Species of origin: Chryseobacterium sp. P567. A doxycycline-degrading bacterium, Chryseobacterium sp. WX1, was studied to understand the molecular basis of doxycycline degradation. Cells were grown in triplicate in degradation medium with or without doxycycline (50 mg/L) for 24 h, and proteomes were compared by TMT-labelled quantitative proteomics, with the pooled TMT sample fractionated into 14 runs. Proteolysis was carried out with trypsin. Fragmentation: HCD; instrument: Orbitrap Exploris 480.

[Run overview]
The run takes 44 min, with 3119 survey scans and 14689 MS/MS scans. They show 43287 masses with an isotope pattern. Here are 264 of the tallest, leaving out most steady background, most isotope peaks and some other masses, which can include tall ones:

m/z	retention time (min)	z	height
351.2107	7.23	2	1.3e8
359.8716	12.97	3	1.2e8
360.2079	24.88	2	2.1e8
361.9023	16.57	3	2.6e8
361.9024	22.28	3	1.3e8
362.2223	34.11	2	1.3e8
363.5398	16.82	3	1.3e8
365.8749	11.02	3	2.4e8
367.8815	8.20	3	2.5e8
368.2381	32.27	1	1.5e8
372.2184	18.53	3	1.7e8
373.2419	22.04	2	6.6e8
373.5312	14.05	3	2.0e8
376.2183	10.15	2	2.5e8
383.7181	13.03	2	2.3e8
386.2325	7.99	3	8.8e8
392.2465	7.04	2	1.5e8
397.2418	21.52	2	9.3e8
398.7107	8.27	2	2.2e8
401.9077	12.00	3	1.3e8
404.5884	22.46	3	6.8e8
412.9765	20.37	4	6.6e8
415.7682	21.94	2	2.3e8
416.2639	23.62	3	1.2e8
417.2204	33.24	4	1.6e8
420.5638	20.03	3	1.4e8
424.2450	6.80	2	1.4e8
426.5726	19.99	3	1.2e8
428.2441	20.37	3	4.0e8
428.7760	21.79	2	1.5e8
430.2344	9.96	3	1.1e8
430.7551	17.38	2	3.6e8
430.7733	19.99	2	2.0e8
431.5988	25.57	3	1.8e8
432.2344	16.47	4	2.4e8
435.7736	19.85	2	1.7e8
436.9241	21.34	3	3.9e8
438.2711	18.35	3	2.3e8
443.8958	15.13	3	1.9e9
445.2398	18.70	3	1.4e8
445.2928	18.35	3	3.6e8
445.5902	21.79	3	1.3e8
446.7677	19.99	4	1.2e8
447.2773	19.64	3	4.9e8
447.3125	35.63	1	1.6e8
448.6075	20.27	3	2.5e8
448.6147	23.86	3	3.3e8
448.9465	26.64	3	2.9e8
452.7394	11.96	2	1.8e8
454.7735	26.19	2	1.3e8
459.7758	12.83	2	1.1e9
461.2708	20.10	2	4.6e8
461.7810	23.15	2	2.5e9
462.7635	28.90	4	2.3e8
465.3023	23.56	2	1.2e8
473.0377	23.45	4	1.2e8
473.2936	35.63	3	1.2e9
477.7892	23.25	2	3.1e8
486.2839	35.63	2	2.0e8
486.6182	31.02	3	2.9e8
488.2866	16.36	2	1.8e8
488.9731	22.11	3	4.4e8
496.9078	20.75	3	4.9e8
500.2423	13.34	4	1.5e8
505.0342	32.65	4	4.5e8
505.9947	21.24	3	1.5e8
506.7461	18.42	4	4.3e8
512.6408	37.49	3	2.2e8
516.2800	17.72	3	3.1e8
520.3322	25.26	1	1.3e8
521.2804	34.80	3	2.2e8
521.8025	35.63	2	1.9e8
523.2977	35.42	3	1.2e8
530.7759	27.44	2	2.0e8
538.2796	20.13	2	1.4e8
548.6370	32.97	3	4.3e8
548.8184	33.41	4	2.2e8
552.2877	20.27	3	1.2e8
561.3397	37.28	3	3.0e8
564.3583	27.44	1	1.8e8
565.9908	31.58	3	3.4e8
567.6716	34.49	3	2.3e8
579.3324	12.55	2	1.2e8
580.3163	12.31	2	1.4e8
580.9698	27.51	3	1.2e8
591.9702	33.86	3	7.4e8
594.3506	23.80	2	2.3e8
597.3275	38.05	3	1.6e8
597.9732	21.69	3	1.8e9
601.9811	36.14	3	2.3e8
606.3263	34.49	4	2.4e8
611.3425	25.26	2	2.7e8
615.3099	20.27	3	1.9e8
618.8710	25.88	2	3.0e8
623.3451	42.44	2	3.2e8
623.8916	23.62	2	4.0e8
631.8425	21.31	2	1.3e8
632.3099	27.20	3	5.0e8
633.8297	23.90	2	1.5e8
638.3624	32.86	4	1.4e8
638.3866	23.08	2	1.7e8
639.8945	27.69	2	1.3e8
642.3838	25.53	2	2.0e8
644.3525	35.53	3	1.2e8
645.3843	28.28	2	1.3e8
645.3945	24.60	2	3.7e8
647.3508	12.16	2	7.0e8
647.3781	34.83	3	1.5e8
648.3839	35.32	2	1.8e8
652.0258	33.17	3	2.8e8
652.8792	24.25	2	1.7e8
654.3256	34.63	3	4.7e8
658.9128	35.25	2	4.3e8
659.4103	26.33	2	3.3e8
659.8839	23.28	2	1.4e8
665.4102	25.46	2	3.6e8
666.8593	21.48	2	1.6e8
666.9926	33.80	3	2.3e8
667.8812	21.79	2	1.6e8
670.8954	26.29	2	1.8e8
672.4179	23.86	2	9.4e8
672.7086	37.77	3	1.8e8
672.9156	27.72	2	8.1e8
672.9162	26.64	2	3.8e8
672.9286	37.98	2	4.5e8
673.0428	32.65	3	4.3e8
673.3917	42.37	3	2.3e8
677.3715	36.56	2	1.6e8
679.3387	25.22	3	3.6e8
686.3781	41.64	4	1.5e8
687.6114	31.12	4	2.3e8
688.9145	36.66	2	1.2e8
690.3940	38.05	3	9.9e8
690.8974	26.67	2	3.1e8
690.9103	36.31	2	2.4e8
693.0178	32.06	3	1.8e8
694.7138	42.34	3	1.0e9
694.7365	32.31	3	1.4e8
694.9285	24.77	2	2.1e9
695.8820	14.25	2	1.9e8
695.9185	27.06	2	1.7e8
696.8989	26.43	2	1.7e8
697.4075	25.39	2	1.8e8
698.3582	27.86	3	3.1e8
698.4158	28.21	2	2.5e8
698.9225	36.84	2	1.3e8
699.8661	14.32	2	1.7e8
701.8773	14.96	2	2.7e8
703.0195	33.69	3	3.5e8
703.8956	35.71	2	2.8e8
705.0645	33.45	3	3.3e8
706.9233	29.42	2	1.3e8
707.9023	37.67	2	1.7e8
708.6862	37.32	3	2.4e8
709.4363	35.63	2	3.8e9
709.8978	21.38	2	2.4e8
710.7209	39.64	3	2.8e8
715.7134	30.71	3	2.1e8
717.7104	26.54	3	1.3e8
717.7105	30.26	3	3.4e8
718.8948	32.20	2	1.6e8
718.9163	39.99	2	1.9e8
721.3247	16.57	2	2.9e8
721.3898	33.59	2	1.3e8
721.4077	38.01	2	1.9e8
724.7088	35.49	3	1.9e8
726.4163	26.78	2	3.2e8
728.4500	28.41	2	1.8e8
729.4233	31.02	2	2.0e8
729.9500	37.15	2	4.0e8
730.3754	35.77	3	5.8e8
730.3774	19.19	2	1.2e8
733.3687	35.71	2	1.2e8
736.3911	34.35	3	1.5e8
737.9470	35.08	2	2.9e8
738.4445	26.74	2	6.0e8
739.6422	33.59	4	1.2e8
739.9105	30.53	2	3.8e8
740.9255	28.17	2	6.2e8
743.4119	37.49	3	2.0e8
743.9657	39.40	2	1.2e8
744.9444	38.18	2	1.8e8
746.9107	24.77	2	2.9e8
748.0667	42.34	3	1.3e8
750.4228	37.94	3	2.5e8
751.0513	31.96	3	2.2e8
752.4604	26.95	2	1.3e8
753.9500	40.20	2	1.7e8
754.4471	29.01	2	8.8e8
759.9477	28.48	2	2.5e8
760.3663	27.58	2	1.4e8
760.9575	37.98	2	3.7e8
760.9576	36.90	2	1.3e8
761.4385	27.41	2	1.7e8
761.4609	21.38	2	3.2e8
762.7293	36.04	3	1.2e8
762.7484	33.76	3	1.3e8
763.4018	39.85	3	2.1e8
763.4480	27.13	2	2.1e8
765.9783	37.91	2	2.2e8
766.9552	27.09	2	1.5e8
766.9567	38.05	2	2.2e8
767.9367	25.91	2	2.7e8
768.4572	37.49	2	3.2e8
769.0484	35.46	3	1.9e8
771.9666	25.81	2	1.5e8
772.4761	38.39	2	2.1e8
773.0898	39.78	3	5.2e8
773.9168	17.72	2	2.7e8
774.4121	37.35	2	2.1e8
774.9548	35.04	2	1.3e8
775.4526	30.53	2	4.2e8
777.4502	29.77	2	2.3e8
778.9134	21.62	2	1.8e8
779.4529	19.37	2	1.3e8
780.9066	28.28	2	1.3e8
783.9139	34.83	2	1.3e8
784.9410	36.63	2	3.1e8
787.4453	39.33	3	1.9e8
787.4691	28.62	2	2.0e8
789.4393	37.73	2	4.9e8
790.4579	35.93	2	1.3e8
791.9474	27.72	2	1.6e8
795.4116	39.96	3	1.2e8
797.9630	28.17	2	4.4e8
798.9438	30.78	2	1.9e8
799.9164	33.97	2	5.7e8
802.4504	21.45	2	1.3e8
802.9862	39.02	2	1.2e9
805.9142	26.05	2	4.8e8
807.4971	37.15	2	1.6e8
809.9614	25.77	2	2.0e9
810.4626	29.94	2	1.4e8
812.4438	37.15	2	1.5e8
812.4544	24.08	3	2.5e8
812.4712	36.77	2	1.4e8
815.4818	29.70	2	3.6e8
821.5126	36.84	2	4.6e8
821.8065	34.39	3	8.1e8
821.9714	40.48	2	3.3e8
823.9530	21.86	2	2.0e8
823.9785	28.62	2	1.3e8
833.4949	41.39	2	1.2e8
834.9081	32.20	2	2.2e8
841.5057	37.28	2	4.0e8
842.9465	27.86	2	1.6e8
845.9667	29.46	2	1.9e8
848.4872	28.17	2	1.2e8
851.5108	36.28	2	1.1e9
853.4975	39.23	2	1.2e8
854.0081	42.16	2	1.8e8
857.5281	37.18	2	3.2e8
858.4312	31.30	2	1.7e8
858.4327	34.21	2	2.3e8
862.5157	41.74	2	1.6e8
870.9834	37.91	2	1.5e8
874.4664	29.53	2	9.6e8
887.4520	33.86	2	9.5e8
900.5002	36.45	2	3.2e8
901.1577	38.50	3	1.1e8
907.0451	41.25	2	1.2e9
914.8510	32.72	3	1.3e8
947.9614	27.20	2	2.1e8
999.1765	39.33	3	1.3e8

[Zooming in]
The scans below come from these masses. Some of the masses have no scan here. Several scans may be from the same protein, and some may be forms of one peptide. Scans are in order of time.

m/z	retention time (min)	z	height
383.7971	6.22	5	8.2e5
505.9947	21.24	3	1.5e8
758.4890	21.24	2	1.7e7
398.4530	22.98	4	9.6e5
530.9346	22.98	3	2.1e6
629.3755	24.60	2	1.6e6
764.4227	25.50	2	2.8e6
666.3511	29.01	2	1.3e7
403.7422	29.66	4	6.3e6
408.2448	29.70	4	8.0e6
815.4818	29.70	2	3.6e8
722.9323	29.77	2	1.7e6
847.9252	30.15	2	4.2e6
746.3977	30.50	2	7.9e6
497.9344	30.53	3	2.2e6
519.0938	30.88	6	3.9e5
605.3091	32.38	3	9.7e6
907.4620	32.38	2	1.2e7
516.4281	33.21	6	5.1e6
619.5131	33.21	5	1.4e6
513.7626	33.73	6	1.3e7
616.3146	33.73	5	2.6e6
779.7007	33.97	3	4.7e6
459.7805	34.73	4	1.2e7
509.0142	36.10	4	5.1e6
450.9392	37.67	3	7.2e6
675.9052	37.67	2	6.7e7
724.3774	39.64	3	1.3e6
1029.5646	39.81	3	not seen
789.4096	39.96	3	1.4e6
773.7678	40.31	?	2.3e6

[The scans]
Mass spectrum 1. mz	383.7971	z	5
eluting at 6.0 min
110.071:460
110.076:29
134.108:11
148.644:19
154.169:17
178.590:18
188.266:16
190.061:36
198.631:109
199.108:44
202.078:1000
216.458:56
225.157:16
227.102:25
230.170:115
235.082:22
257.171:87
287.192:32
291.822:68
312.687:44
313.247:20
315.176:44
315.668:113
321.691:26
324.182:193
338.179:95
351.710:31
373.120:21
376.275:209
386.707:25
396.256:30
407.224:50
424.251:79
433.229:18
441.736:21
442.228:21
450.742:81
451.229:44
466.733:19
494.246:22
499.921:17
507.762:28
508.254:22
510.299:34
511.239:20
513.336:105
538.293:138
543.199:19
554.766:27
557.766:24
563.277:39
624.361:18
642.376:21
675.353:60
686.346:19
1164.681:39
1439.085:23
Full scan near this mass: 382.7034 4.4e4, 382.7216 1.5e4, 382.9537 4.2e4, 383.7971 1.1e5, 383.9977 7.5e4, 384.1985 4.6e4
Fragment ions: 376.275: y1 +K[TMT6plex], 513.336: y2 +H, 257.171: y2(2+), 642.376: y3 +Q[Deamidated], 321.691: y3(2+), 407.224: y5(2+) +GN, 450.742: y6(2+) +S, 507.762: y7(2+) +N, 287.192: b1 +[TMT6plex]-G, 424.251: b2 +H, 538.293: b3 +N, 675.353: b4 +H, 338.179: b4(2+), 386.707: b5(2+) +P, 451.229: b6(2+) +Q[Deamidated], 508.254: b7(2+) +N, 441.736: y6-18(2+), 563.277: y8-18(2+), 396.256: a2, 510.299: a3, 199.108: int PQ[Deamidated]-28, 227.102: int PQ[Deamidated], 110.071: imm(H), 230.170: whole tag
Candidate: [TMT6plex]-GHNHPQ[Deamidated]NSGNQ[Deamidated]HK[TMT6plex] [60%]; or [TMT6plex]-GHNHPQNSGN[Deamidated]Q[Deamidated]HK[TMT6plex] [20%]; or [TMT6plex]-GHNHPQN[Deamidated]SGNQ[Deamidated]HK[TMT6plex] [10%]
From: Transcription termination factor Rho (rho, A0A0N1KSG1, Chryseobacterium indologenes)

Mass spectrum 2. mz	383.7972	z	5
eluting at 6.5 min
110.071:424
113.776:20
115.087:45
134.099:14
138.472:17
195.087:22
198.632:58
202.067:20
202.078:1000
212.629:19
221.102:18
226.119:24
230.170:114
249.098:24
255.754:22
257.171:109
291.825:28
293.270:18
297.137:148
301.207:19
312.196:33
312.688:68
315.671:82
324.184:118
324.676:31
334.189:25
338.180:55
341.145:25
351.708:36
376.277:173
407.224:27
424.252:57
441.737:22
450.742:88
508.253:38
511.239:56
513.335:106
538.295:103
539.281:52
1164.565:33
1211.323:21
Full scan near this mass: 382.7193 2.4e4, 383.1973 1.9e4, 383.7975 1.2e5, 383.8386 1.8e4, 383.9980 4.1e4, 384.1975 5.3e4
Fragment ions: 376.277: y1 +K[TMT6plex], 513.335: y2 +H, 257.171: y2(2+), 407.224: y5(2+) +GN[Deamidated]Q, 424.252: b2 +[TMT6plex]-GH, 212.629: b2(2+), 538.295: b3 +N, 338.180: b4(2+) +H, 450.742: b6(2+) +PQ, 508.253: b7(2+) +N[Deamidated], 312.688: y3-17(2+), 441.737: b6-18(2+), 341.145: int PQN[Deamidated], 110.071: imm(H), 230.170: whole tag
Candidate: [TMT6plex]-GHNHPQN[Deamidated]SGN[Deamidated]QHK[TMT6plex] [60%]; or [TMT6plex]-GHNHPQN[Deamidated]SGNQ[Deamidated]HK[TMT6plex] [15%]; or [TMT6plex]-GHNHPQ[Deamidated]NSGN[Deamidated]QHK[TMT6plex] [10%]
From: Transcription termination factor Rho (rho, A0A0N1KSG1, Chryseobacterium indologenes)

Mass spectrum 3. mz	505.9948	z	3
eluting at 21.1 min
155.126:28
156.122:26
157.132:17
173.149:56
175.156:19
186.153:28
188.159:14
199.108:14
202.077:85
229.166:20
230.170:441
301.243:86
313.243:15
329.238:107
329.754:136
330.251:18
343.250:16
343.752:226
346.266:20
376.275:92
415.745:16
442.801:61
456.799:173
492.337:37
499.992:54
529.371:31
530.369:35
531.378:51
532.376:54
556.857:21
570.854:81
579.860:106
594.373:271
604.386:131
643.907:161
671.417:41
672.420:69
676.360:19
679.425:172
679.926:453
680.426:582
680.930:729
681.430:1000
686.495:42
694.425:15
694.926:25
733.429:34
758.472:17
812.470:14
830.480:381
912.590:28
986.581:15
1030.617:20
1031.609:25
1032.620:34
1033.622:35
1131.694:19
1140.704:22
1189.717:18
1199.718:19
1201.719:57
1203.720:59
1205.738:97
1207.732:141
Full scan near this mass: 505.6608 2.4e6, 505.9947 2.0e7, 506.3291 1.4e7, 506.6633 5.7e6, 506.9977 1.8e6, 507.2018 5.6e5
Fragment ions: 376.275: y1 +K[TMT6plex], 604.386: y3 +VE, 733.429: y4 +E, 830.480: y5 +P, 415.745: y5(2+), 594.373: y6(2+) +K[TMT6plex], 329.238: b1 +[TMT6plex]-V, 686.495: b2 +K[TMT6plex], 343.752: b2(2+), 912.590: b4 +PE, 456.799: b4(2+), 1140.704: b6 +VE, 570.854: b6(2+), 812.470: y5-18, 301.243: a1, 499.992: prec-18(3+), 230.170: whole tag
Candidate: [TMT6plex]-VK[TMT6plex]PEVEK[TMT6plex] [98%]
From: PglZ domain-containing protein (EU348_04975, A0A411DJM0, Chryseobacterium indologenes)

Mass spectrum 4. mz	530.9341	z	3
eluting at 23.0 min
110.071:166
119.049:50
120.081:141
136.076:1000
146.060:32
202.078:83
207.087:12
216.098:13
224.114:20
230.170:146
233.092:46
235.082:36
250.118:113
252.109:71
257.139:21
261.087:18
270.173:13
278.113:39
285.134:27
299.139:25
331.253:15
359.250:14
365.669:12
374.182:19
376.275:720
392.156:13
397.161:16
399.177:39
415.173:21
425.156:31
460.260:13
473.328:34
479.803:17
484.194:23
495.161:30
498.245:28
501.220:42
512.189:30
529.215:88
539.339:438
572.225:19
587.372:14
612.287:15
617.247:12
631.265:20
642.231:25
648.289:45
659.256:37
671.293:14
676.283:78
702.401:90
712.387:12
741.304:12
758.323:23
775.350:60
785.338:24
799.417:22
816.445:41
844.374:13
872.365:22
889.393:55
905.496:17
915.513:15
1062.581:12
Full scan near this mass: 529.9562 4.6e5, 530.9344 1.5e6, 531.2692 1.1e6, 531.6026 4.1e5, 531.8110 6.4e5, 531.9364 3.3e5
Fragment ions: 376.275: y1 +K[TMT6plex], 539.339: y2 +Y, 270.173: y2(2+), 702.401: y3 +Y, 816.445: y4 +N, 915.513: y5 +V, 1062.581: y6 +F, 278.113: b2 +NY, 392.156: b3 +N, 529.215: b4 +H, 676.283: b5 +F, 775.350: b6 +V, 889.393: b7 +N, 359.250: y1-17, 799.417: y4-17, 261.087: b2-17, 512.189: b4-17, 659.256: b5-17, 758.323: b6-17, 872.365: b7-17, 250.118: a2, 501.220: a4, 648.289: a5, 224.114: int NH-28, 252.109: int NH, 257.139: int HF-28, 285.134: int HF, 399.177: int NHF, 415.173: int YNH, 498.245: int NHFV, 110.071: imm(H), 120.081: imm(F), 136.076: imm(Y), 230.170: whole tag
Candidate: NYNHFVNYYK[TMT6plex] [99%]
From: PglZ domain-containing protein (EU348_04975, A0A411DJM0, Chryseobacterium indologenes)

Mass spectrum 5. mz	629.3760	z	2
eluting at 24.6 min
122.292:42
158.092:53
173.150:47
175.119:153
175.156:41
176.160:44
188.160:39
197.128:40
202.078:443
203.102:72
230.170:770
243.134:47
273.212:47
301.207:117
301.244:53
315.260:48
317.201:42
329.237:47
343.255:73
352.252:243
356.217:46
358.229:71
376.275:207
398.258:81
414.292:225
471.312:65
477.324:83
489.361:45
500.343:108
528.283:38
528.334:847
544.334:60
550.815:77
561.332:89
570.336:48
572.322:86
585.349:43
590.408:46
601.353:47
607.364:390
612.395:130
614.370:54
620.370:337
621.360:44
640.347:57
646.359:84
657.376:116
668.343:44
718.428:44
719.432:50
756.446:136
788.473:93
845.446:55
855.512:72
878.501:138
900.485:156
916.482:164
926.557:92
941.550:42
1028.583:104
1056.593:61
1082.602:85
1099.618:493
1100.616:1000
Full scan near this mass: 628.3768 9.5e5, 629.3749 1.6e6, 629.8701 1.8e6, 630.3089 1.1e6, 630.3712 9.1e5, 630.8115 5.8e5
Fragment ions: 376.275: y1 +K[TMT6plex], 489.361: y2 +I, 590.408: y3 +T, 941.550: y6 +SYT, 317.201: b1 +[TMT6plex]-S, 668.343: b4 +SYT, 640.347: a4, 620.370: prec-18(2+), 230.170: whole tag
Candidate: [TMT6plex]-SSYTTIK[TMT6plex] [30%]; or [TMT6plex]-SVTELTK[TMT6plex] with a sodium ion in place of a proton (+21.982 Da); the site is not settled [20%]

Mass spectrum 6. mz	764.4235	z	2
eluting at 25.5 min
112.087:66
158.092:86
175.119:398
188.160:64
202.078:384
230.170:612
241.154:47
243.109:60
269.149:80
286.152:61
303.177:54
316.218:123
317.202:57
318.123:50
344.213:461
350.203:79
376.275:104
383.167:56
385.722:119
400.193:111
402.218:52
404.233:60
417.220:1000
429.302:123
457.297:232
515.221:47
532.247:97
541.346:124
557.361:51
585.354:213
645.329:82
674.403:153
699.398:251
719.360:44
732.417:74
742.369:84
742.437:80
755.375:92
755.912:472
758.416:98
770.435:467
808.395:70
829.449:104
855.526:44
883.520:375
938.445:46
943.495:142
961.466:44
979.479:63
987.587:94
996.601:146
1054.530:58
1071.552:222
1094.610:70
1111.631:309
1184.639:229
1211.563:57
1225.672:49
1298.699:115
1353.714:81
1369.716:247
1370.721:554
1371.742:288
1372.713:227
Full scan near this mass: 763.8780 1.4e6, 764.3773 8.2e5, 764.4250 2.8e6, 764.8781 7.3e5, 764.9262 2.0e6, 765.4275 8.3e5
Fragment ions: 175.119: y1 +R, 303.177: y2 +Q, 417.220: y3 +N, 532.247: y4 +D, 645.329: y5 +I, 758.416: y6 +I, 829.449: y7 +A, 943.495: y8 +N, 1071.552: y9 +Q, 1184.639: y10 +L, 344.213: b1 +[TMT6plex]-N, 457.297: b2 +L, 585.354: b3 +Q, 699.398: b4 +N, 770.435: b5 +A, 883.520: b6 +I, 996.601: b7 +I, 1111.631: b8 +D, 1225.672: b9 +N, 158.092: y1-17, 286.152: y2-17, 400.193: y3-17, 515.221: y4-17, 1054.530: y9-17, 1094.610: b8-17, 316.218: a1, 429.302: a2, 557.361: a3, 742.437: a5, 855.526: a6, 755.912: prec-17(2+), 243.109: int QN, 112.087: imm(R-17), 230.170: whole tag
Candidate: [TMT6plex]-NLQNAIIDNQR [99%]
From: RND transporter (AOB46_13460, A0A0N0ZU28, Chryseobacterium indologenes)

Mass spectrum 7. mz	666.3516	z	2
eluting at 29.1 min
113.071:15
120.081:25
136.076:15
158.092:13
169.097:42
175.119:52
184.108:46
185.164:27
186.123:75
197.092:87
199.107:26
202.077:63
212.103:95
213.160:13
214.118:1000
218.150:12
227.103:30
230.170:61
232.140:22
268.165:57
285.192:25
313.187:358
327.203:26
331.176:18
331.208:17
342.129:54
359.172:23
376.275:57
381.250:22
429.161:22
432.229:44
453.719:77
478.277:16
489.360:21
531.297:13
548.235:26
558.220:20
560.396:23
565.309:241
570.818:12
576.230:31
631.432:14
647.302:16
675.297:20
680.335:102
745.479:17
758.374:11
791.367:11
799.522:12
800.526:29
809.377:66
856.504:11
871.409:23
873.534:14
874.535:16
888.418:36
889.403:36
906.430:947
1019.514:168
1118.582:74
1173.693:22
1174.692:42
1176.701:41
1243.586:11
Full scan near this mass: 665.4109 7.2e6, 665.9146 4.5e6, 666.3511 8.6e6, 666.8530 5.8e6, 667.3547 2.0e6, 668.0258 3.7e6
Fragment ions: 175.119: y1 +R, 232.140: y2 +G, 331.208: y3 +V, 478.277: y4 +F, 565.309: y5 +S, 680.335: y6 +D, 809.377: y7 +E, 906.430: y8 +P, 453.719: y8(2+), 1019.514: y9 +L, 1118.582: y10 +V, 214.118: b2 +VN, 313.187: b3 +V, 158.092: y1-17, 791.367: y7-18, 888.418: y8-18, 889.403: y8-17, 197.092: b2-17, 186.123: a2, 285.192: a3, 185.164: int VL-28, 199.107: int PE-28, 213.160: int VL, 227.103: int PE, 327.203: int NVL, 342.129: int PED, 429.161: int PEDS, 576.230: int PEDSF, 675.297: int PEDSFV, 120.081: imm(F)
Candidate: VNVLPEDSFVGR [99%]
From: RND transporter (AOB46_13460, A0A0N0ZU28, Chryseobacterium indologenes)

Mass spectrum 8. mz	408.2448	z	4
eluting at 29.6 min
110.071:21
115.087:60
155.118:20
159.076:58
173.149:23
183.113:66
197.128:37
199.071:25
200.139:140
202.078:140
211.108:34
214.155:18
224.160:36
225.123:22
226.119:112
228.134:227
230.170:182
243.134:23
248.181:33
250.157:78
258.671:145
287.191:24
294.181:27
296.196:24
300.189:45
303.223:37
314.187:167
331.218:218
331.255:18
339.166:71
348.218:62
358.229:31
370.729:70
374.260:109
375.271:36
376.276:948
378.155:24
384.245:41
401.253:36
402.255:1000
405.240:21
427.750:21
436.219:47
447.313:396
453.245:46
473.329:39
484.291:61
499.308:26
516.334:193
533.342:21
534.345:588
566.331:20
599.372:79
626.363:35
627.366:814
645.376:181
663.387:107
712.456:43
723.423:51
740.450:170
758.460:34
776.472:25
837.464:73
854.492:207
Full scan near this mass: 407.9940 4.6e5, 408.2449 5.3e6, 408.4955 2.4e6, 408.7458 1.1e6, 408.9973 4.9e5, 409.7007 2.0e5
Fragment ions: 376.276: y1 +K[TMT6plex], 447.313: y2 +A, 224.160: y2(2+), 534.345: y3 +S, 663.387: y4 +E, 776.472: y5 +L, 566.331: y8(2+) +QIN, 331.218: b1 +[TMT6plex]-T, 402.255: b2 +A, 499.308: b3 +P, 627.366: b4 +Q, 740.450: b5 +I, 854.492: b6 +N, 516.334: y3-18, 258.671: y3-18(2+), 645.376: y4-18, 758.460: y5-18, 384.245: b2-18, 723.423: b5-17, 837.464: b6-17, 303.223: a1, 374.260: a2, 599.372: a4, 712.456: a5, 159.076: int SA, 200.139: int IN-28, 225.123: int LE-18, 226.119: int PQ, 228.134: int IN, 243.134: int LE, 453.245: int PQIN, 230.170: whole tag
Candidate: [TMT6plex]-TAPQINLESAK[TMT6plex] [99%]
From: C-type cytochrome (EU348_06305, A0A411DKC3, Chryseobacterium indologenes)

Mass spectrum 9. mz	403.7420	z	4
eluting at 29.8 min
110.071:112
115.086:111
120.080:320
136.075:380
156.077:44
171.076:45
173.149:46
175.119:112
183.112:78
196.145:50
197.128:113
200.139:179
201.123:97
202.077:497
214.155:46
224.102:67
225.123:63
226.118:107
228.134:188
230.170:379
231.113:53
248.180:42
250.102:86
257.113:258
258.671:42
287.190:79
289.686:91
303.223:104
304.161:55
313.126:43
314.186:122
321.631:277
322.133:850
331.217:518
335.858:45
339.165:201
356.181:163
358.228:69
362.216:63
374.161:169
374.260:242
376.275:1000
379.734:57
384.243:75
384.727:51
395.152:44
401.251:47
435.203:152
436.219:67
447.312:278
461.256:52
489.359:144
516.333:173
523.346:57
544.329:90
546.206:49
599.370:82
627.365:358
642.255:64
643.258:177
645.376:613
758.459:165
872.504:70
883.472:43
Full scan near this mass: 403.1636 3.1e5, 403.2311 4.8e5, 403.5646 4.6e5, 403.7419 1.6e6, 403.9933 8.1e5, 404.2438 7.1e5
Relative to scan 8, this peptide measures about 18.01 Da lighter. Shared peaks include that scan's b1, b4, y1 and y2. Shifted by that mass: scan 8's y3 to 516.333, y4 to 645.376, y5 to 758.459.
Fragment ions: 376.275: y1 +K[TMT6plex], 447.312: y2 +A, 516.333: y3 +S[Dehydrated], 258.671: y3(2+), 645.376: y4 +E, 758.459: y5 +L, 379.734: y5(2+), 872.504: y6 +N, 331.217: b1 +[TMT6plex]-T, 627.365: b4 +APQ, 314.186: y4-18(2+), 384.243: b2-18, 303.223: a1, 374.260: a2, 599.370: a4, 230.170: whole tag
Candidate: [TMT6plex]-TAPQINLES[Dehydrated]AK[TMT6plex] [90%]
From: C-type cytochrome (EU348_06305, A0A411DKC3, Chryseobacterium indologenes)

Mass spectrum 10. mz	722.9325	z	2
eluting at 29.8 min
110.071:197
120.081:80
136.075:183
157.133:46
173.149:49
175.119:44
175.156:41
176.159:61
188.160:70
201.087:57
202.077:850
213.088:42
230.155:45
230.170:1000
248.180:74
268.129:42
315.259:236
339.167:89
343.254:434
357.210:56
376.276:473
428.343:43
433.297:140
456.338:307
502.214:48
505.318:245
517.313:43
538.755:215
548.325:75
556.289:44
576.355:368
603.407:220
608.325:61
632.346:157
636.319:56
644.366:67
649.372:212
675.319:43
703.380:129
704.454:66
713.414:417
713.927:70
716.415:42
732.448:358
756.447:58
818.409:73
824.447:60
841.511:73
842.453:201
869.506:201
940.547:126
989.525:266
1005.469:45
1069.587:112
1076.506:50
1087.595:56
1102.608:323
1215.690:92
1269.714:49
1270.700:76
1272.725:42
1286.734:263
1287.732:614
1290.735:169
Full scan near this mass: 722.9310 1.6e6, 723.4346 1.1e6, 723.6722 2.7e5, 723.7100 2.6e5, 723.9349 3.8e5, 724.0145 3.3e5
Fragment ions: 376.276: y1 +K[TMT6plex], 505.318: y2 +E, 576.355: y3 +A, 713.414: y4 +H, 357.210: y4(2+), 842.453: y5 +E, 989.525: y6 +F, 1102.608: y7 +L, 343.254: b1 +[TMT6plex]-I, 456.338: b2 +L, 603.407: b3 +F, 732.448: b4 +E, 869.506: b5 +H, 940.547: b6 +A, 1069.587: b7 +E, 824.447: y5-18, 315.259: a1, 428.343: a2, 704.454: a4, 841.511: a5, 713.927: prec-18(2+), 201.087: int AE, 110.071: imm(H), 120.081: imm(F), 230.170: whole tag
Candidate: [TMT6plex]-ILFEHAEK[TMT6plex] [99%]
From: LysR family transcriptional regulator (EU348_09175, A0A411DLV1, Chryseobacterium indologenes)

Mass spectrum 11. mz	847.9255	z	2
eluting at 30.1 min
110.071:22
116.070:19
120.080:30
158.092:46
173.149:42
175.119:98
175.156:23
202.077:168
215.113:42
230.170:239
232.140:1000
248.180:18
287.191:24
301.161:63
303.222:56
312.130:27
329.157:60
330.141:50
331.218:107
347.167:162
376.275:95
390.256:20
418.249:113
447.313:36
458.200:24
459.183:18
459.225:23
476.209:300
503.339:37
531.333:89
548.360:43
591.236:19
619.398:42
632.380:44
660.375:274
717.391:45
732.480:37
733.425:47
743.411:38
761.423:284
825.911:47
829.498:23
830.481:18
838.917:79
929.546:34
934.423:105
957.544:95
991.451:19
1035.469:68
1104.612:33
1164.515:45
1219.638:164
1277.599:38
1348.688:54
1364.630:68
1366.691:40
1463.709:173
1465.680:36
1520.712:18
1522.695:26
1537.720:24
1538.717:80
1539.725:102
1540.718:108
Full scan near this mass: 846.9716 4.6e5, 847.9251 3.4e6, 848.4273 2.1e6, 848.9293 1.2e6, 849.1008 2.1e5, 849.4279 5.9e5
Fragment ions: 175.119: y1 +R, 232.140: y2 +G, 347.167: y3 +N[Deamidated], 476.209: y4 +E, 591.236: y5 +D, 934.423: y8 +PVF, 1035.469: y9 +T, 1164.515: y10 +E, 1277.599: y11 +L, 1364.630: y12 +S, 331.218: b1 +[TMT6plex]-T, 418.249: b2 +S, 531.333: b3 +L, 660.375: b4 +E, 761.423: b5 +T, 957.544: b7 +PV, 1104.612: b8 +F, 1219.638: b9 +D, 1348.688: b10 +E, 1463.709: b11 +N[Deamidated], 158.092: y1-17, 215.113: y2-17, 329.157: y3-18, 330.141: y3-17, 458.200: y4-18, 459.183: y4-17, 743.411: b5-18, 303.222: a1, 390.256: a2, 503.339: a3, 632.380: a4, 733.425: a5, 929.546: a7, 838.917: prec-18(2+), 459.225: int PVFD, 120.080: imm(F), 230.170: whole tag
Candidate: [TMT6plex]-TSLETPVFDEN[Deamidated]GR [99%]
From: NAD-dependent epimerase/dehydratase family protein (EU348_14745, A0A411DPS9, Chryseobacterium indologenes)

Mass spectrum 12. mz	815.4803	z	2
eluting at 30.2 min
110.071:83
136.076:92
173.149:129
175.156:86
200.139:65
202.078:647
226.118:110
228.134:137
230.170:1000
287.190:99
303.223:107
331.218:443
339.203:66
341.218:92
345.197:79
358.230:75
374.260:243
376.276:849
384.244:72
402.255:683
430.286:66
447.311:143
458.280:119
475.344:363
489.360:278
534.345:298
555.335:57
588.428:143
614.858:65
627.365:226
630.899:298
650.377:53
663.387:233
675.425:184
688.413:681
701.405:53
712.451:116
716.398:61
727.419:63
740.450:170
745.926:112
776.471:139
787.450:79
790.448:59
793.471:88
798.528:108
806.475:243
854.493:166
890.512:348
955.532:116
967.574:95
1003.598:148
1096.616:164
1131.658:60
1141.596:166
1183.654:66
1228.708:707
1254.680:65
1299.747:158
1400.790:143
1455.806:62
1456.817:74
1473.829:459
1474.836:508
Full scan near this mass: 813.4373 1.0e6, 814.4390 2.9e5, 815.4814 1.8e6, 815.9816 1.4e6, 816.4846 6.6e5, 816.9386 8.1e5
Same neutral mass as scan 8, at another charge. The peaks in common include that scan's b4, b5, b6, y1, y2, y3, y4 and y5.
Fragment ions: 376.276: y1 +K[TMT6plex], 447.311: y2 +A, 534.345: y3 +S, 663.387: y4 +E, 776.471: y5 +L, 890.512: y6 +N, 1003.598: y7 +I, 1131.658: y8 +Q, 1228.708: y9 +P, 614.858: y9(2+), 1299.747: y10 +A, 650.377: y10(2+), 331.218: b1 +[TMT6plex]-T, 402.255: b2 +A, 627.365: b4 +PQ, 740.450: b5 +I, 854.493: b6 +N, 967.574: b7 +L, 1096.616: b8 +E, 1183.654: b9 +S, 1254.680: b10 +A, 430.286: y2-17, 384.244: b2-18, 303.223: a1, 374.260: a2, 712.451: a5, 806.475: prec-18(2+), 200.139: int IN-28, 226.118: int PQ, 228.134: int IN, 339.203: int PQI, 341.218: int INL, 230.170: whole tag
Candidate: [TMT6plex]-TAPQINLESAK[TMT6plex] [99%]
From: C-type cytochrome (EU348_06305, A0A411DKC3, Chryseobacterium indologenes)

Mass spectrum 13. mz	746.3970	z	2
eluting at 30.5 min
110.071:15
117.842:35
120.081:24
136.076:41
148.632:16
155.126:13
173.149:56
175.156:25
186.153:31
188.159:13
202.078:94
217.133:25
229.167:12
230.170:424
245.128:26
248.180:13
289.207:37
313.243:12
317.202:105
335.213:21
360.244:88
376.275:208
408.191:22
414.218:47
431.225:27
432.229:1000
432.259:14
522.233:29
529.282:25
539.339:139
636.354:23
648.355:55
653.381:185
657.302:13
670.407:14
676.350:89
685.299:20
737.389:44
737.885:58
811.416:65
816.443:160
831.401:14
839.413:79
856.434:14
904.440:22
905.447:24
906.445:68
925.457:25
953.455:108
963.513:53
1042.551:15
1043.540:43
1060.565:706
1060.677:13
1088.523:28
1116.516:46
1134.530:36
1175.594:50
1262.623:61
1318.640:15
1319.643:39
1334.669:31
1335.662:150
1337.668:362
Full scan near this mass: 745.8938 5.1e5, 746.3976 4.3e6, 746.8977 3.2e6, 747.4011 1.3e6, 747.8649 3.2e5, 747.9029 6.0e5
Fragment ions: 376.275: y1 +K[TMT6plex], 539.339: y2 +Y, 653.381: y3 +N, 816.443: y4 +Y, 963.513: y5 +F, 1060.565: y6 +P, 1175.594: y7 +D, 317.202: b1 +[TMT6plex]-S, 432.229: b2 +D, 529.282: b3 +P, 676.350: b4 +F, 839.413: b5 +Y, 953.455: b6 +N, 1116.516: b7 +Y, 636.354: y3-17, 1043.540: y6-17, 414.218: b2-18, 289.207: a1, 648.355: a4, 811.416: a5, 925.457: a6, 1088.523: a7, 737.389: prec-18(2+), 737.885: prec-17(2+), 217.133: int PF-28, 245.128: int PF, 408.191: int PFY, 522.233: int PFYN, 685.299: int PFYNY, 120.081: imm(F), 136.076: imm(Y), 230.170: whole tag
Candidate: [TMT6plex]-SDPFYNYK[TMT6plex] [99%]
From: Metal-dependent hydrolase (EU348_11410, A0A411DN14, Chryseobacterium indologenes)

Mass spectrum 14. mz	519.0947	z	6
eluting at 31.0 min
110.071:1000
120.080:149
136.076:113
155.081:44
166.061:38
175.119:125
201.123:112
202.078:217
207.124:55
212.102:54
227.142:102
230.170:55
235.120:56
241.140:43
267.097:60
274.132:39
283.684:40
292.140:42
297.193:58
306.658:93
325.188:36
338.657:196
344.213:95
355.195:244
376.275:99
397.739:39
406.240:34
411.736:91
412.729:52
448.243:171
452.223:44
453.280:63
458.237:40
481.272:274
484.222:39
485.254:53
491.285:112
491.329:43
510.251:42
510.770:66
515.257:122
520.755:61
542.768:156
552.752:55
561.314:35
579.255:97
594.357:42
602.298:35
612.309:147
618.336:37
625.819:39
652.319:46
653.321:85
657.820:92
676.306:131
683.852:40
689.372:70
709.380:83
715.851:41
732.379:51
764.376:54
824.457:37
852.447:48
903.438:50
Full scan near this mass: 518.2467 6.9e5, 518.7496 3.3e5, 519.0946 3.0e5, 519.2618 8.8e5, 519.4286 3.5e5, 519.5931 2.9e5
Fragment ions: 175.119: y1 +R, 579.255: y5, 676.306: y6 +P, 338.657: y6(2+), 484.222: y9(2+) +GPH, 552.752: y10(2+) +H, 715.851: y14(2+), 764.376: y15(2+) +P, 344.213: b1 +[TMT6plex]-N, 481.272: b2 +H, 241.140: b2(2+), 594.357: b3 +I, 709.380: b4 +D, 355.195: b4(2+), 411.736: b5(2+) +L, 485.254: b6(2+) +M[Oxidation], 542.768: b7(2+) +D, 458.237: y4-64, 515.257: y5-64, 612.309: y6-64, 306.658: y6-64(2+), 903.438: y9-64, 452.223: y9-64(2+), 520.755: y10-64(2+), 683.852: y14-64(2+), 732.379: y15-64(2+), 657.820: b9-18(2+), 453.280: a2, 155.081: int PG, 207.124: int HP-28, 212.102: int PGG, 235.120: int HP, 292.140: int HPG, 325.188: int PGGI, 561.314: int PGGIVH, 110.071: imm(H), 120.080: imm(F), 230.170: whole tag
Candidate: [TMT6plex]-NHIDLM[Oxidation]DFTLHPGGIVHGPHPGAM[Oxidation]ER [99%]
From: Homogentisate 1,2-dioxygenase (AOB46_15965, A0A0N0ZU84, Chryseobacterium indologenes)

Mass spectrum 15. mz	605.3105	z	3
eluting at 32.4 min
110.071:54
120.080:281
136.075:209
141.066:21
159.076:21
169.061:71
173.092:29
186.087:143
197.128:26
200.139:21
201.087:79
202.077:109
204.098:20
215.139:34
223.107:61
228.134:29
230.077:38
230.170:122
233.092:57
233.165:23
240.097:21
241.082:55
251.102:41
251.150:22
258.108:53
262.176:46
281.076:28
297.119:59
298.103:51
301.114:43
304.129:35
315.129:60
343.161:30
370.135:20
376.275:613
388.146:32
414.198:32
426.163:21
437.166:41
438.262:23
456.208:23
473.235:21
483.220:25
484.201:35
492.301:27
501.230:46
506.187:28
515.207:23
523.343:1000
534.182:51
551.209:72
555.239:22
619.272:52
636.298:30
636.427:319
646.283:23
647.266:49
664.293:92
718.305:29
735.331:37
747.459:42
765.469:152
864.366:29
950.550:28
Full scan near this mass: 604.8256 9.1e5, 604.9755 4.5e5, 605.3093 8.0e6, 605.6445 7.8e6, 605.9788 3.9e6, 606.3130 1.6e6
Fragment ions: 376.275: y1 +K[TMT6plex], 523.343: y2 +F, 262.176: y2(2+), 636.427: y3 +L, 765.469: y4 +E, 950.550: y6 +GQ, 251.102: b2 +YS, 437.166: b4 +AD, 551.209: b5 +N, 664.293: b6 +I, 735.331: b7 +A, 864.366: b8 +E, 747.459: y4-18, 438.262: y5-18(2+), 233.092: b2-18, 304.129: b3-18, 534.182: b5-17, 646.283: b6-18, 647.266: b6-17, 718.305: b7-17, 223.107: a2, 636.298: a6, 141.066: int SA-18, 159.076: int SA, 173.092: int AE-28, 186.087: int GQ, 200.139: int NI-28, 201.087: int AE, 228.134: int NI, 230.077: int DN, 240.097: int QE-18, 258.108: int QE, 297.119: int EGQ-18, 301.114: int ADN, 315.129: int EGQ, 343.161: int DNI, 388.146: int SADN, 414.198: int ADNI, 120.080: imm(F), 136.075: imm(Y), 230.170: whole tag
Candidate: YSADNIAEGQELFK[TMT6plex] [99%]
From: C-type cytochrome (EU348_06305, A0A411DKC3, Chryseobacterium indologenes)

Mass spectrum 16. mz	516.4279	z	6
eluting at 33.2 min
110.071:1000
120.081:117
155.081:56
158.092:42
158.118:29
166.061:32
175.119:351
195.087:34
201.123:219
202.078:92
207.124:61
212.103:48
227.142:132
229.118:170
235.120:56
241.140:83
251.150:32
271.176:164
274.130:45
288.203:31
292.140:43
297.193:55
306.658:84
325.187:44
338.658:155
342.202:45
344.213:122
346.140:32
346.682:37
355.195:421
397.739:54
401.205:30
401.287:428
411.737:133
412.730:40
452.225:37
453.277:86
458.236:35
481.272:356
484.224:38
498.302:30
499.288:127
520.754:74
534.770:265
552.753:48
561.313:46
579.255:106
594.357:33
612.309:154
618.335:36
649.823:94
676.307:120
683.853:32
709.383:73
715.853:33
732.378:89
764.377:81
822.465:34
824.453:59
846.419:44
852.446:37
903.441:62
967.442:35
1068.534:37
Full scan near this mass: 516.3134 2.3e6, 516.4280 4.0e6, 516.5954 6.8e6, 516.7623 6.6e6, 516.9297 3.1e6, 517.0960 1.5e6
Relative to scan 14, the neutral mass is about 16.00 Da lighter. Shared peaks include scan 14's y1, y5, y6, y6(2+), y9(2+), y10(2+), y14(2+) and y15(2+). Moved by the same mass, divided by the ion's charge: that scan's b7(2+) to 534.770.
Fragment ions: 175.119: y1 +R, 579.255: y5, 676.307: y6 +P, 338.658: y6(2+), 967.442: y9 +GPH, 484.224: y9(2+), 552.753: y10(2+) +H, 715.853: y14(2+), 764.377: y15(2+) +P, 344.213: b1 +[TMT6plex]-N, 481.272: b2 +H, 241.140: b2(2+), 594.357: b3 +I, 709.383: b4 +D, 355.195: b4(2+), 822.465: b5 +L, 411.737: b5(2+), 1068.534: b7 +MD, 534.770: b7(2+), 158.092: y1-17, 458.236: y4-64, 612.309: y6-64, 306.658: y6-64(2+), 846.419: y8-64, 903.441: y9-64, 452.225: y9-64(2+), 520.754: y10-64(2+), 683.853: y14-64(2+), 732.378: y15-64(2+), 346.682: b4-17(2+), 649.823: b9-18(2+), 453.277: a2, 155.081: int PG, 195.087: int HG, 201.123: int ID-28, 207.124: int HP-28, 212.103: int PGG, 229.118: int ID, 235.120: int HP, 251.150: int HI, 292.140: int HPG, 325.187: int PGGI, 342.202: int IDL, 561.313: int PGGIVH, 110.071: imm(H), 120.081: imm(F)
Candidate: [TMT6plex]-NHIDLMDFTLHPGGIVHGPHPGAM[Oxidation]ER [99%]
From: Homogentisate 1,2-dioxygenase (AOB46_15965, A0A0N0ZU84, Chryseobacterium indologenes)

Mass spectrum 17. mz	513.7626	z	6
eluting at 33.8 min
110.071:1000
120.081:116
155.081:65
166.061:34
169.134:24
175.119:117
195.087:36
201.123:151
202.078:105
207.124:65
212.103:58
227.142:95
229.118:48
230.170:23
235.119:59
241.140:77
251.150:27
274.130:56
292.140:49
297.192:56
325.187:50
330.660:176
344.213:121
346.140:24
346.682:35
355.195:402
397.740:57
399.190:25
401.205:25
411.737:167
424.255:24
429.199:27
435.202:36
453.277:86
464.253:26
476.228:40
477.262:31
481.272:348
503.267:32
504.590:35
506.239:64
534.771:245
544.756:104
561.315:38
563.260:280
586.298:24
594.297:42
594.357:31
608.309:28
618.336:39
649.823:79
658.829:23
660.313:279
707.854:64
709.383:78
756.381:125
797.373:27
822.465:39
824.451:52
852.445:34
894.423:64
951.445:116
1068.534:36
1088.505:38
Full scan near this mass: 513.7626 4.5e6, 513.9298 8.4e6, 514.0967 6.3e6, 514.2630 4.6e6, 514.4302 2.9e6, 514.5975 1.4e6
Compared with scan 16, this peptide measures about 15.99 Da lighter. Recurring here: scan 16's b3, b4, b4(2+), b5, b5(2+), b7, b7(2+) and y1. Shifted by that mass, divided by the ion's charge: that scan's y5 to 563.260, y6 to 660.313, y6(2+) to 330.660, y9 to 951.445, y9(2+) to 476.228.
Fragment ions: 175.119: y1 +R, 435.202: y3 +ME, 506.239: y4 +A, 563.260: y5 +G, 660.313: y6 +P, 330.660: y6(2+), 797.373: y7 +H, 399.190: y7(2+), 894.423: y8 +P, 951.445: y9 +G, 476.228: y9(2+), 1088.505: y10 +H, 544.756: y10(2+), 707.854: y14(2+), 756.381: y15(2+) +P, 504.590: y15(3+), 344.213: b1 +[TMT6plex]-N, 481.272: b2 +H, 241.140: b2(2+), 594.357: b3 +I, 709.383: b4 +D, 355.195: b4(2+), 822.465: b5 +L, 411.737: b5(2+), 477.262: b6(2+) +M, 1068.534: b7 +D, 534.771: b7(2+), 608.309: b8(2+) +F, 658.829: b9(2+) +T, 346.682: b4-17(2+), 649.823: b9-18(2+), 453.277: a2, 155.081: int PG, 195.087: int HG, 201.123: int ID-28, 207.124: int HP-28, 212.103: int PGG, 229.118: int ID, 235.119: int HP, 251.150: int HI, 292.140: int HPG, 325.187: int PGGI, 424.255: int PGGIV, 429.199: int HGPH, 561.315: int PGGIVH, 110.071: imm(H), 120.081: imm(F), 230.170: whole tag
Candidate: [TMT6plex]-NHIDLMDFTLHPGGIVHGPHPGAMER [99%]
From: Homogentisate 1,2-dioxygenase (AOB46_15965, A0A0N0ZU84, Chryseobacterium indologenes)

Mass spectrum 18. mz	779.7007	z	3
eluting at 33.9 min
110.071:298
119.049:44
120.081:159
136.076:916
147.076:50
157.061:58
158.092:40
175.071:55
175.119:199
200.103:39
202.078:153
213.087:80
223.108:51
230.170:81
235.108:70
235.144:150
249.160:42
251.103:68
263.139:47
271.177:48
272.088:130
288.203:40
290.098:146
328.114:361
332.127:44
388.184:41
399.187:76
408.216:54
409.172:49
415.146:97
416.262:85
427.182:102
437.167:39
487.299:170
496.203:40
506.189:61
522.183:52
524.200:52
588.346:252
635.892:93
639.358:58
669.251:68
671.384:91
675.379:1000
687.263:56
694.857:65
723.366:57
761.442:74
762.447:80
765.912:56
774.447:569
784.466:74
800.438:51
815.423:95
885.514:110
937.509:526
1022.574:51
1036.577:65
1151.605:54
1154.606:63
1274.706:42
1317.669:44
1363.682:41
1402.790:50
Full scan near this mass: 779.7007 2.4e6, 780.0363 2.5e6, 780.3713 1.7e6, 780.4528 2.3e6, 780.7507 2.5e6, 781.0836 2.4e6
Fragment ions: 175.119: y1 +R, 288.203: y2 +I, 416.262: y3 +Q, 487.299: y4 +A, 588.346: y5 +T, 675.379: y6 +S, 774.447: y7 +V, 937.509: y8 +Y, 1036.577: y9 +V, 1151.605: y10 +D, 1363.682: y12 +PD, 175.071: b2 +SS, 290.098: b3 +D, 437.167: b4 +F, 524.200: b5 +S, 687.263: b6 +Y, 158.092: y1-17, 271.177: y2-17, 157.061: b2-18, 272.088: b3-18, 506.189: b5-18, 669.251: b6-18, 147.076: a2, 409.172: a4, 496.203: a5, 200.103: int AQ, 213.087: int PD, 223.108: int SY-28, 235.108: int FS, 235.144: int VY-28, 251.103: int SY, 263.139: int VY, 328.114: int PDD, 388.184: int STAQ, 415.146: int SPDD, 427.182: int PDDV, 120.081: imm(F), 136.076: imm(Y)
Candidate: SSDFSYISSPDDVYVSTAQIR [99%]
From: Transcription termination factor Rho (rho, A0A0N1KSG1, Chryseobacterium indologenes)

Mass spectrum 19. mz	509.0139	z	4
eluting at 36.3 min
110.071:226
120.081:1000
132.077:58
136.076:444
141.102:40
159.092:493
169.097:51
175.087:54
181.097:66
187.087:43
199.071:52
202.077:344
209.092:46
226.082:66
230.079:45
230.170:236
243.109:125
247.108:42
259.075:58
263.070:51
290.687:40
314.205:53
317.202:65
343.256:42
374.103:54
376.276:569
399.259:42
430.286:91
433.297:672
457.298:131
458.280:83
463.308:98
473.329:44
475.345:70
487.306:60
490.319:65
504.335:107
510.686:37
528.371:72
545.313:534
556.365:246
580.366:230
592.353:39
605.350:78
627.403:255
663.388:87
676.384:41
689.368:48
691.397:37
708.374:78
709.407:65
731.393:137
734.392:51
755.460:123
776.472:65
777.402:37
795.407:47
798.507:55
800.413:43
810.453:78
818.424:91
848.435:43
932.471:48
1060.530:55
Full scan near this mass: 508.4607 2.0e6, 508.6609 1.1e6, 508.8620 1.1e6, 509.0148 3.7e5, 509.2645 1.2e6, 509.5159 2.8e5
Fragment ions: 376.276: y1 +K[TMT6plex], 433.297: y2 +G, 580.366: y3 +F, 290.687: y3(2+), 709.407: y4 +E, 810.453: y5 +T, 317.202: b1 +[TMT6plex]-S, 430.286: b2 +L, 545.313: b3 +D, 731.393: b4 +W, 818.424: b5 +S, 932.471: b6 +N, 1060.530: b7 +Q, 691.397: y4-18, 800.413: b5-18, 243.109: int NQ, 120.081: imm(F), 136.076: imm(Y), 159.092: imm(W), 230.170: whole tag
Candidate: [TMT6plex]-SLDWSNQYTEFGK[TMT6plex] [99%]
From: Porin (EU348_04595, A0A411DJD0, Chryseobacterium indologenes)

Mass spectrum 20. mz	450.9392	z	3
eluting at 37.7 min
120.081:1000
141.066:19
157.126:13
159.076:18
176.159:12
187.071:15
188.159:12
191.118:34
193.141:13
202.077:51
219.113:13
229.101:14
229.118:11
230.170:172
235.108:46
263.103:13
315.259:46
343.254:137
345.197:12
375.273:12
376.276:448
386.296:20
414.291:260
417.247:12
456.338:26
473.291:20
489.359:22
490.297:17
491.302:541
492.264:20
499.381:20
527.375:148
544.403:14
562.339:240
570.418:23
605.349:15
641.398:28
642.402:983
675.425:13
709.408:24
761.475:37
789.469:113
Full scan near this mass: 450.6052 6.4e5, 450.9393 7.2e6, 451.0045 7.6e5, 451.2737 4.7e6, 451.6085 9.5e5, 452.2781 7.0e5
Fragment ions: 376.276: y1 +K[TMT6plex], 491.302: y2 +D, 562.339: y3 +A, 709.408: y4 +F, 343.254: b1 +[TMT6plex]-L, 414.291: b2 +A, 527.375: b3 +L, 642.402: b4 +D, 789.469: b5 +F, 473.291: y2-18, 315.259: a1, 386.296: a2, 499.381: a3, 761.475: a5, 159.076: int AD-28, 187.071: int AD, 191.118: int FA-28, 219.113: int FA, 229.118: int LD, 235.108: int DF-28, 263.103: int DF, 120.081: imm(F), 230.170: whole tag
Candidate: [TMT6plex]-LALDFADK[TMT6plex] [99%]
From: TolC family protein (EU348_18935, A0A411DS24, Chryseobacterium indologenes)

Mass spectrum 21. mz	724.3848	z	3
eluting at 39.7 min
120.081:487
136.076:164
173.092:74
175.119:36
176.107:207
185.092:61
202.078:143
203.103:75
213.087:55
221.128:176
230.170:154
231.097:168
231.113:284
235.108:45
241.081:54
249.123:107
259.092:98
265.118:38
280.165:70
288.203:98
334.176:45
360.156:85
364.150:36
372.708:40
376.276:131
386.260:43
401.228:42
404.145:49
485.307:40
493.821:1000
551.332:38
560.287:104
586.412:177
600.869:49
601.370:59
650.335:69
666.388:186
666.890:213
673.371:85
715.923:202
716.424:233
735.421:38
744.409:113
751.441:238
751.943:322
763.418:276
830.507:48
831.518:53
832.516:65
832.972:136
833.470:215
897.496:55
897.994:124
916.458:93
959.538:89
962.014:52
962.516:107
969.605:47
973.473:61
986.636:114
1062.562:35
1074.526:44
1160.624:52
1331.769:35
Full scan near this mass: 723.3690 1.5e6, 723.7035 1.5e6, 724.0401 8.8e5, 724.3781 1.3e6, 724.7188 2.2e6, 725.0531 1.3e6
Fragment ions: 376.276: y1 +K[TMT6plex], 586.412: y3 +PL, 986.636: y6 +PFR, 493.821: y6(2+), 551.332: y7(2+) +D, 600.869: y8(2+) +V, 1331.769: y9 +M, 666.388: y9(2+), 715.923: y10(2+) +V, 751.441: y11(2+) +A, 832.972: y12(2+) +Y, 897.496: y13(2+) +E, 962.014: y14(2+) +E, 249.123: b2 +FT, 969.605: y6-17, 485.307: y6-17(2+), 231.113: b2-18, 360.156: b3-18, 221.128: a2, 185.092: int DP-28, 203.103: int TE-28, 213.087: int DP, 231.097: int TE, 235.108: int YA, 241.081: int EE-18, 259.092: int EE, 334.176: int YAV, 364.150: int EYA, 401.228: int PFR, 120.081: imm(F), 136.076: imm(Y), 230.170: whole tag, 601.370: y8(2+) 13C, 666.890: y9(2+) 13C, 716.424: y10(2+) 13C, 751.943: y11(2+) 13C, 833.470: y12(2+) 13C, 962.516: y14(2+) 13C
Candidate: FTEEYAVMVDPFRPLK[TMT6plex] [99%]
From: Homogentisate 1,2-dioxygenase (AOB46_15965, A0A0N0ZU84, Chryseobacterium indologenes)

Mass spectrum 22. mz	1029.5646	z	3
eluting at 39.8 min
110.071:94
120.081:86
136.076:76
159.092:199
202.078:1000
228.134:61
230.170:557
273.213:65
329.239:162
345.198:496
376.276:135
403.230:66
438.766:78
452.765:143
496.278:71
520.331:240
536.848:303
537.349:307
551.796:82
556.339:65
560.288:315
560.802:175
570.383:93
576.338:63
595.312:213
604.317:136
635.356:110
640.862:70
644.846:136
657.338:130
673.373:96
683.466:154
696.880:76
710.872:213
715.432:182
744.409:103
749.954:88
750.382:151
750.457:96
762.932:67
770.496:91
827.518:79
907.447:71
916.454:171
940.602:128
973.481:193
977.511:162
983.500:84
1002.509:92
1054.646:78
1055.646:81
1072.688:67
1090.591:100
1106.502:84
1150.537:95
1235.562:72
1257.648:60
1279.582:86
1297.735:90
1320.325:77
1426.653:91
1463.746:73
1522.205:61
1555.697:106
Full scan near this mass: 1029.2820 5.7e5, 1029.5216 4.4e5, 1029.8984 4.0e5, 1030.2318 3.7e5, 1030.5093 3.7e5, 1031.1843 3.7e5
Fragment ions: 376.276: y1 +K[TMT6plex], 520.331: y3 +GS, 635.356: y4 +N[Deamidated], 750.382: y5 +D, 977.511: y7 +NL, 1090.591: y8 +I, 1463.746: y12, 329.239: b1 +[TMT6plex]-V, 570.383: b3 +QI, 683.466: b4 +L, 770.496: b5 +S, 827.518: b6 +G, 940.602: b7 +L, 1054.646: b8 +N, 1297.735: b11 +GGE, 230.170: whole tag, 1055.646: b8 13C
Candidate: [TMT6plex]-VQILSGLNGGEQVVTSGQINLDN[Deamidated]GSK[TMT6plex] [99%]
From: a variant or close relative of RND transporter (AOB46_13460, A0A0N0ZU28, Chryseobacterium indologenes)

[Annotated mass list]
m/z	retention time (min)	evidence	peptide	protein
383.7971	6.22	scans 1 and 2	[TMT6plex]-GHNHPQ[Deamidated]NSGNQ[Deamidated]HK[TMT6plex] (site uncertain)	rho
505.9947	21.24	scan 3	[TMT6plex]-VK[TMT6plex]PEVEK[TMT6plex]	PglZ domain-containing protein (A0A411DJM0)
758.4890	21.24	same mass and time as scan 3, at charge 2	[TMT6plex]-VK[TMT6plex]PEVEK[TMT6plex]	PglZ domain-containing protein (A0A411DJM0)
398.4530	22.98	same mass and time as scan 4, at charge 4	NYNHFVNYYK[TMT6plex]	PglZ domain-containing protein (A0A411DJM0)
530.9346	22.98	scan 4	NYNHFVNYYK[TMT6plex]	PglZ domain-containing protein (A0A411DJM0)
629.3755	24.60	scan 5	[TMT6plex]-SSYTTIK[TMT6plex] (only a guess)	-
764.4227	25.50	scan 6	[TMT6plex]-NLQNAIIDNQR	RND transporter (A0A0N0ZU28)
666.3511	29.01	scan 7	VNVLPEDSFVGR	RND transporter (A0A0N0ZU28)
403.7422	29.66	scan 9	[TMT6plex]-TAPQINLES[Dehydrated]AK[TMT6plex]	C-type cytochrome (A0A411DKC3)
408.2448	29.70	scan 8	[TMT6plex]-TAPQINLESAK[TMT6plex]	C-type cytochrome (A0A411DKC3)
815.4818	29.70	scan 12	[TMT6plex]-TAPQINLESAK[TMT6plex]	C-type cytochrome (A0A411DKC3)
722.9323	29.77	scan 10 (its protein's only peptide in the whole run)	[TMT6plex]-ILFEHAEK[TMT6plex]	LysR family transcriptional regulator (A0A411DLV1) (rests on one peptide)
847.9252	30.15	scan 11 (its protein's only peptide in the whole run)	[TMT6plex]-TSLETPVFDEN[Deamidated]GR	NAD-dependent epimerase/dehydratase family protein (A0A411DPS9) (rests on one peptide)
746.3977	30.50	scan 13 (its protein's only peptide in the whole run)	[TMT6plex]-SDPFYNYK[TMT6plex]	Metal-dependent hydrolase (A0A411DN14) (rests on one peptide)
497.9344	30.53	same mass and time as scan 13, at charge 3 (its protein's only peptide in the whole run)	[TMT6plex]-SDPFYNYK[TMT6plex]	Metal-dependent hydrolase (A0A411DN14) (rests on one peptide)
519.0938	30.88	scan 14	[TMT6plex]-NHIDLM[Oxidation]DFTLHPGGIVHGPHPGAM[Oxidation]ER	Homogentisate 1,2-dioxygenase (A0A0N0ZU84)
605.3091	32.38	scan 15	YSADNIAEGQELFK[TMT6plex]	C-type cytochrome (A0A411DKC3)
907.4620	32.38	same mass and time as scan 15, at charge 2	YSADNIAEGQELFK[TMT6plex]	C-type cytochrome (A0A411DKC3)
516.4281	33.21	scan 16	[TMT6plex]-NHIDLMDFTLHPGGIVHGPHPGAM[Oxidation]ER	Homogentisate 1,2-dioxygenase (A0A0N0ZU84)
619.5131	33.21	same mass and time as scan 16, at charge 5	[TMT6plex]-NHIDLMDFTLHPGGIVHGPHPGAM[Oxidation]ER	Homogentisate 1,2-dioxygenase (A0A0N0ZU84)
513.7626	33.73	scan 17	[TMT6plex]-NHIDLMDFTLHPGGIVHGPHPGAMER	Homogentisate 1,2-dioxygenase (A0A0N0ZU84)
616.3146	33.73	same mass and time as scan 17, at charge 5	[TMT6plex]-NHIDLMDFTLHPGGIVHGPHPGAMER	Homogentisate 1,2-dioxygenase (A0A0N0ZU84)
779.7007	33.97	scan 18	SSDFSYISSPDDVYVSTAQIR	rho
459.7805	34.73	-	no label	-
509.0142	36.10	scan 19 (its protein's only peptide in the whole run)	[TMT6plex]-SLDWSNQYTEFGK[TMT6plex]	Porin (A0A411DJD0) (rests on one peptide)
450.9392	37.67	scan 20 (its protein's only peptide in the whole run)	[TMT6plex]-LALDFADK[TMT6plex]	TolC family protein (A0A411DS24) (rests on one peptide)
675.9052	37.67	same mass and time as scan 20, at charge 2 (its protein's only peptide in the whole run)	[TMT6plex]-LALDFADK[TMT6plex]	TolC family protein (A0A411DS24) (rests on one peptide)
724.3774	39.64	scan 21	FTEEYAVMVDPFRPLK[TMT6plex]	Homogentisate 1,2-dioxygenase (A0A0N0ZU84)
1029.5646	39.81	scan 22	[TMT6plex]-VQILSGLNGGEQVVTSGQINLDN[Deamidated]GSK[TMT6plex]	a variant or close relative of RND transporter (A0A0N0ZU28)
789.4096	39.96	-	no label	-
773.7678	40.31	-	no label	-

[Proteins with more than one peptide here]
- Scans 1, 2 and 18: 2 peptides of Transcription termination factor Rho (rho, A0A0N1KSG1, Chryseobacterium indologenes). These scans cover residues 192-204 and 257-277 of its 605 residues.
- Scans 3 and 4: 2 peptides of PglZ domain-containing protein (EU348_04975, A0A411DJM0, Chryseobacterium indologenes). These scans cover residues 218-224 and 482-491 of its 514 residues.
- Scans 6, 7 and 22: 3 peptides of RND transporter (AOB46_13460, A0A0N0ZU28, Chryseobacterium indologenes) or of its close relatives.
- Scans 8, 9, 12 and 15: 2 peptides of C-type cytochrome (EU348_06305, A0A411DKC3, Chryseobacterium indologenes). These scans cover residues 169-193 of its 295 residues.
- Scans 14, 16, 17 and 21: 2 peptides of Homogentisate 1,2-dioxygenase (AOB46_15965, A0A0N0ZU84, Chryseobacterium indologenes). These scans cover residues 318-343 and 349-364 of its 395 residues.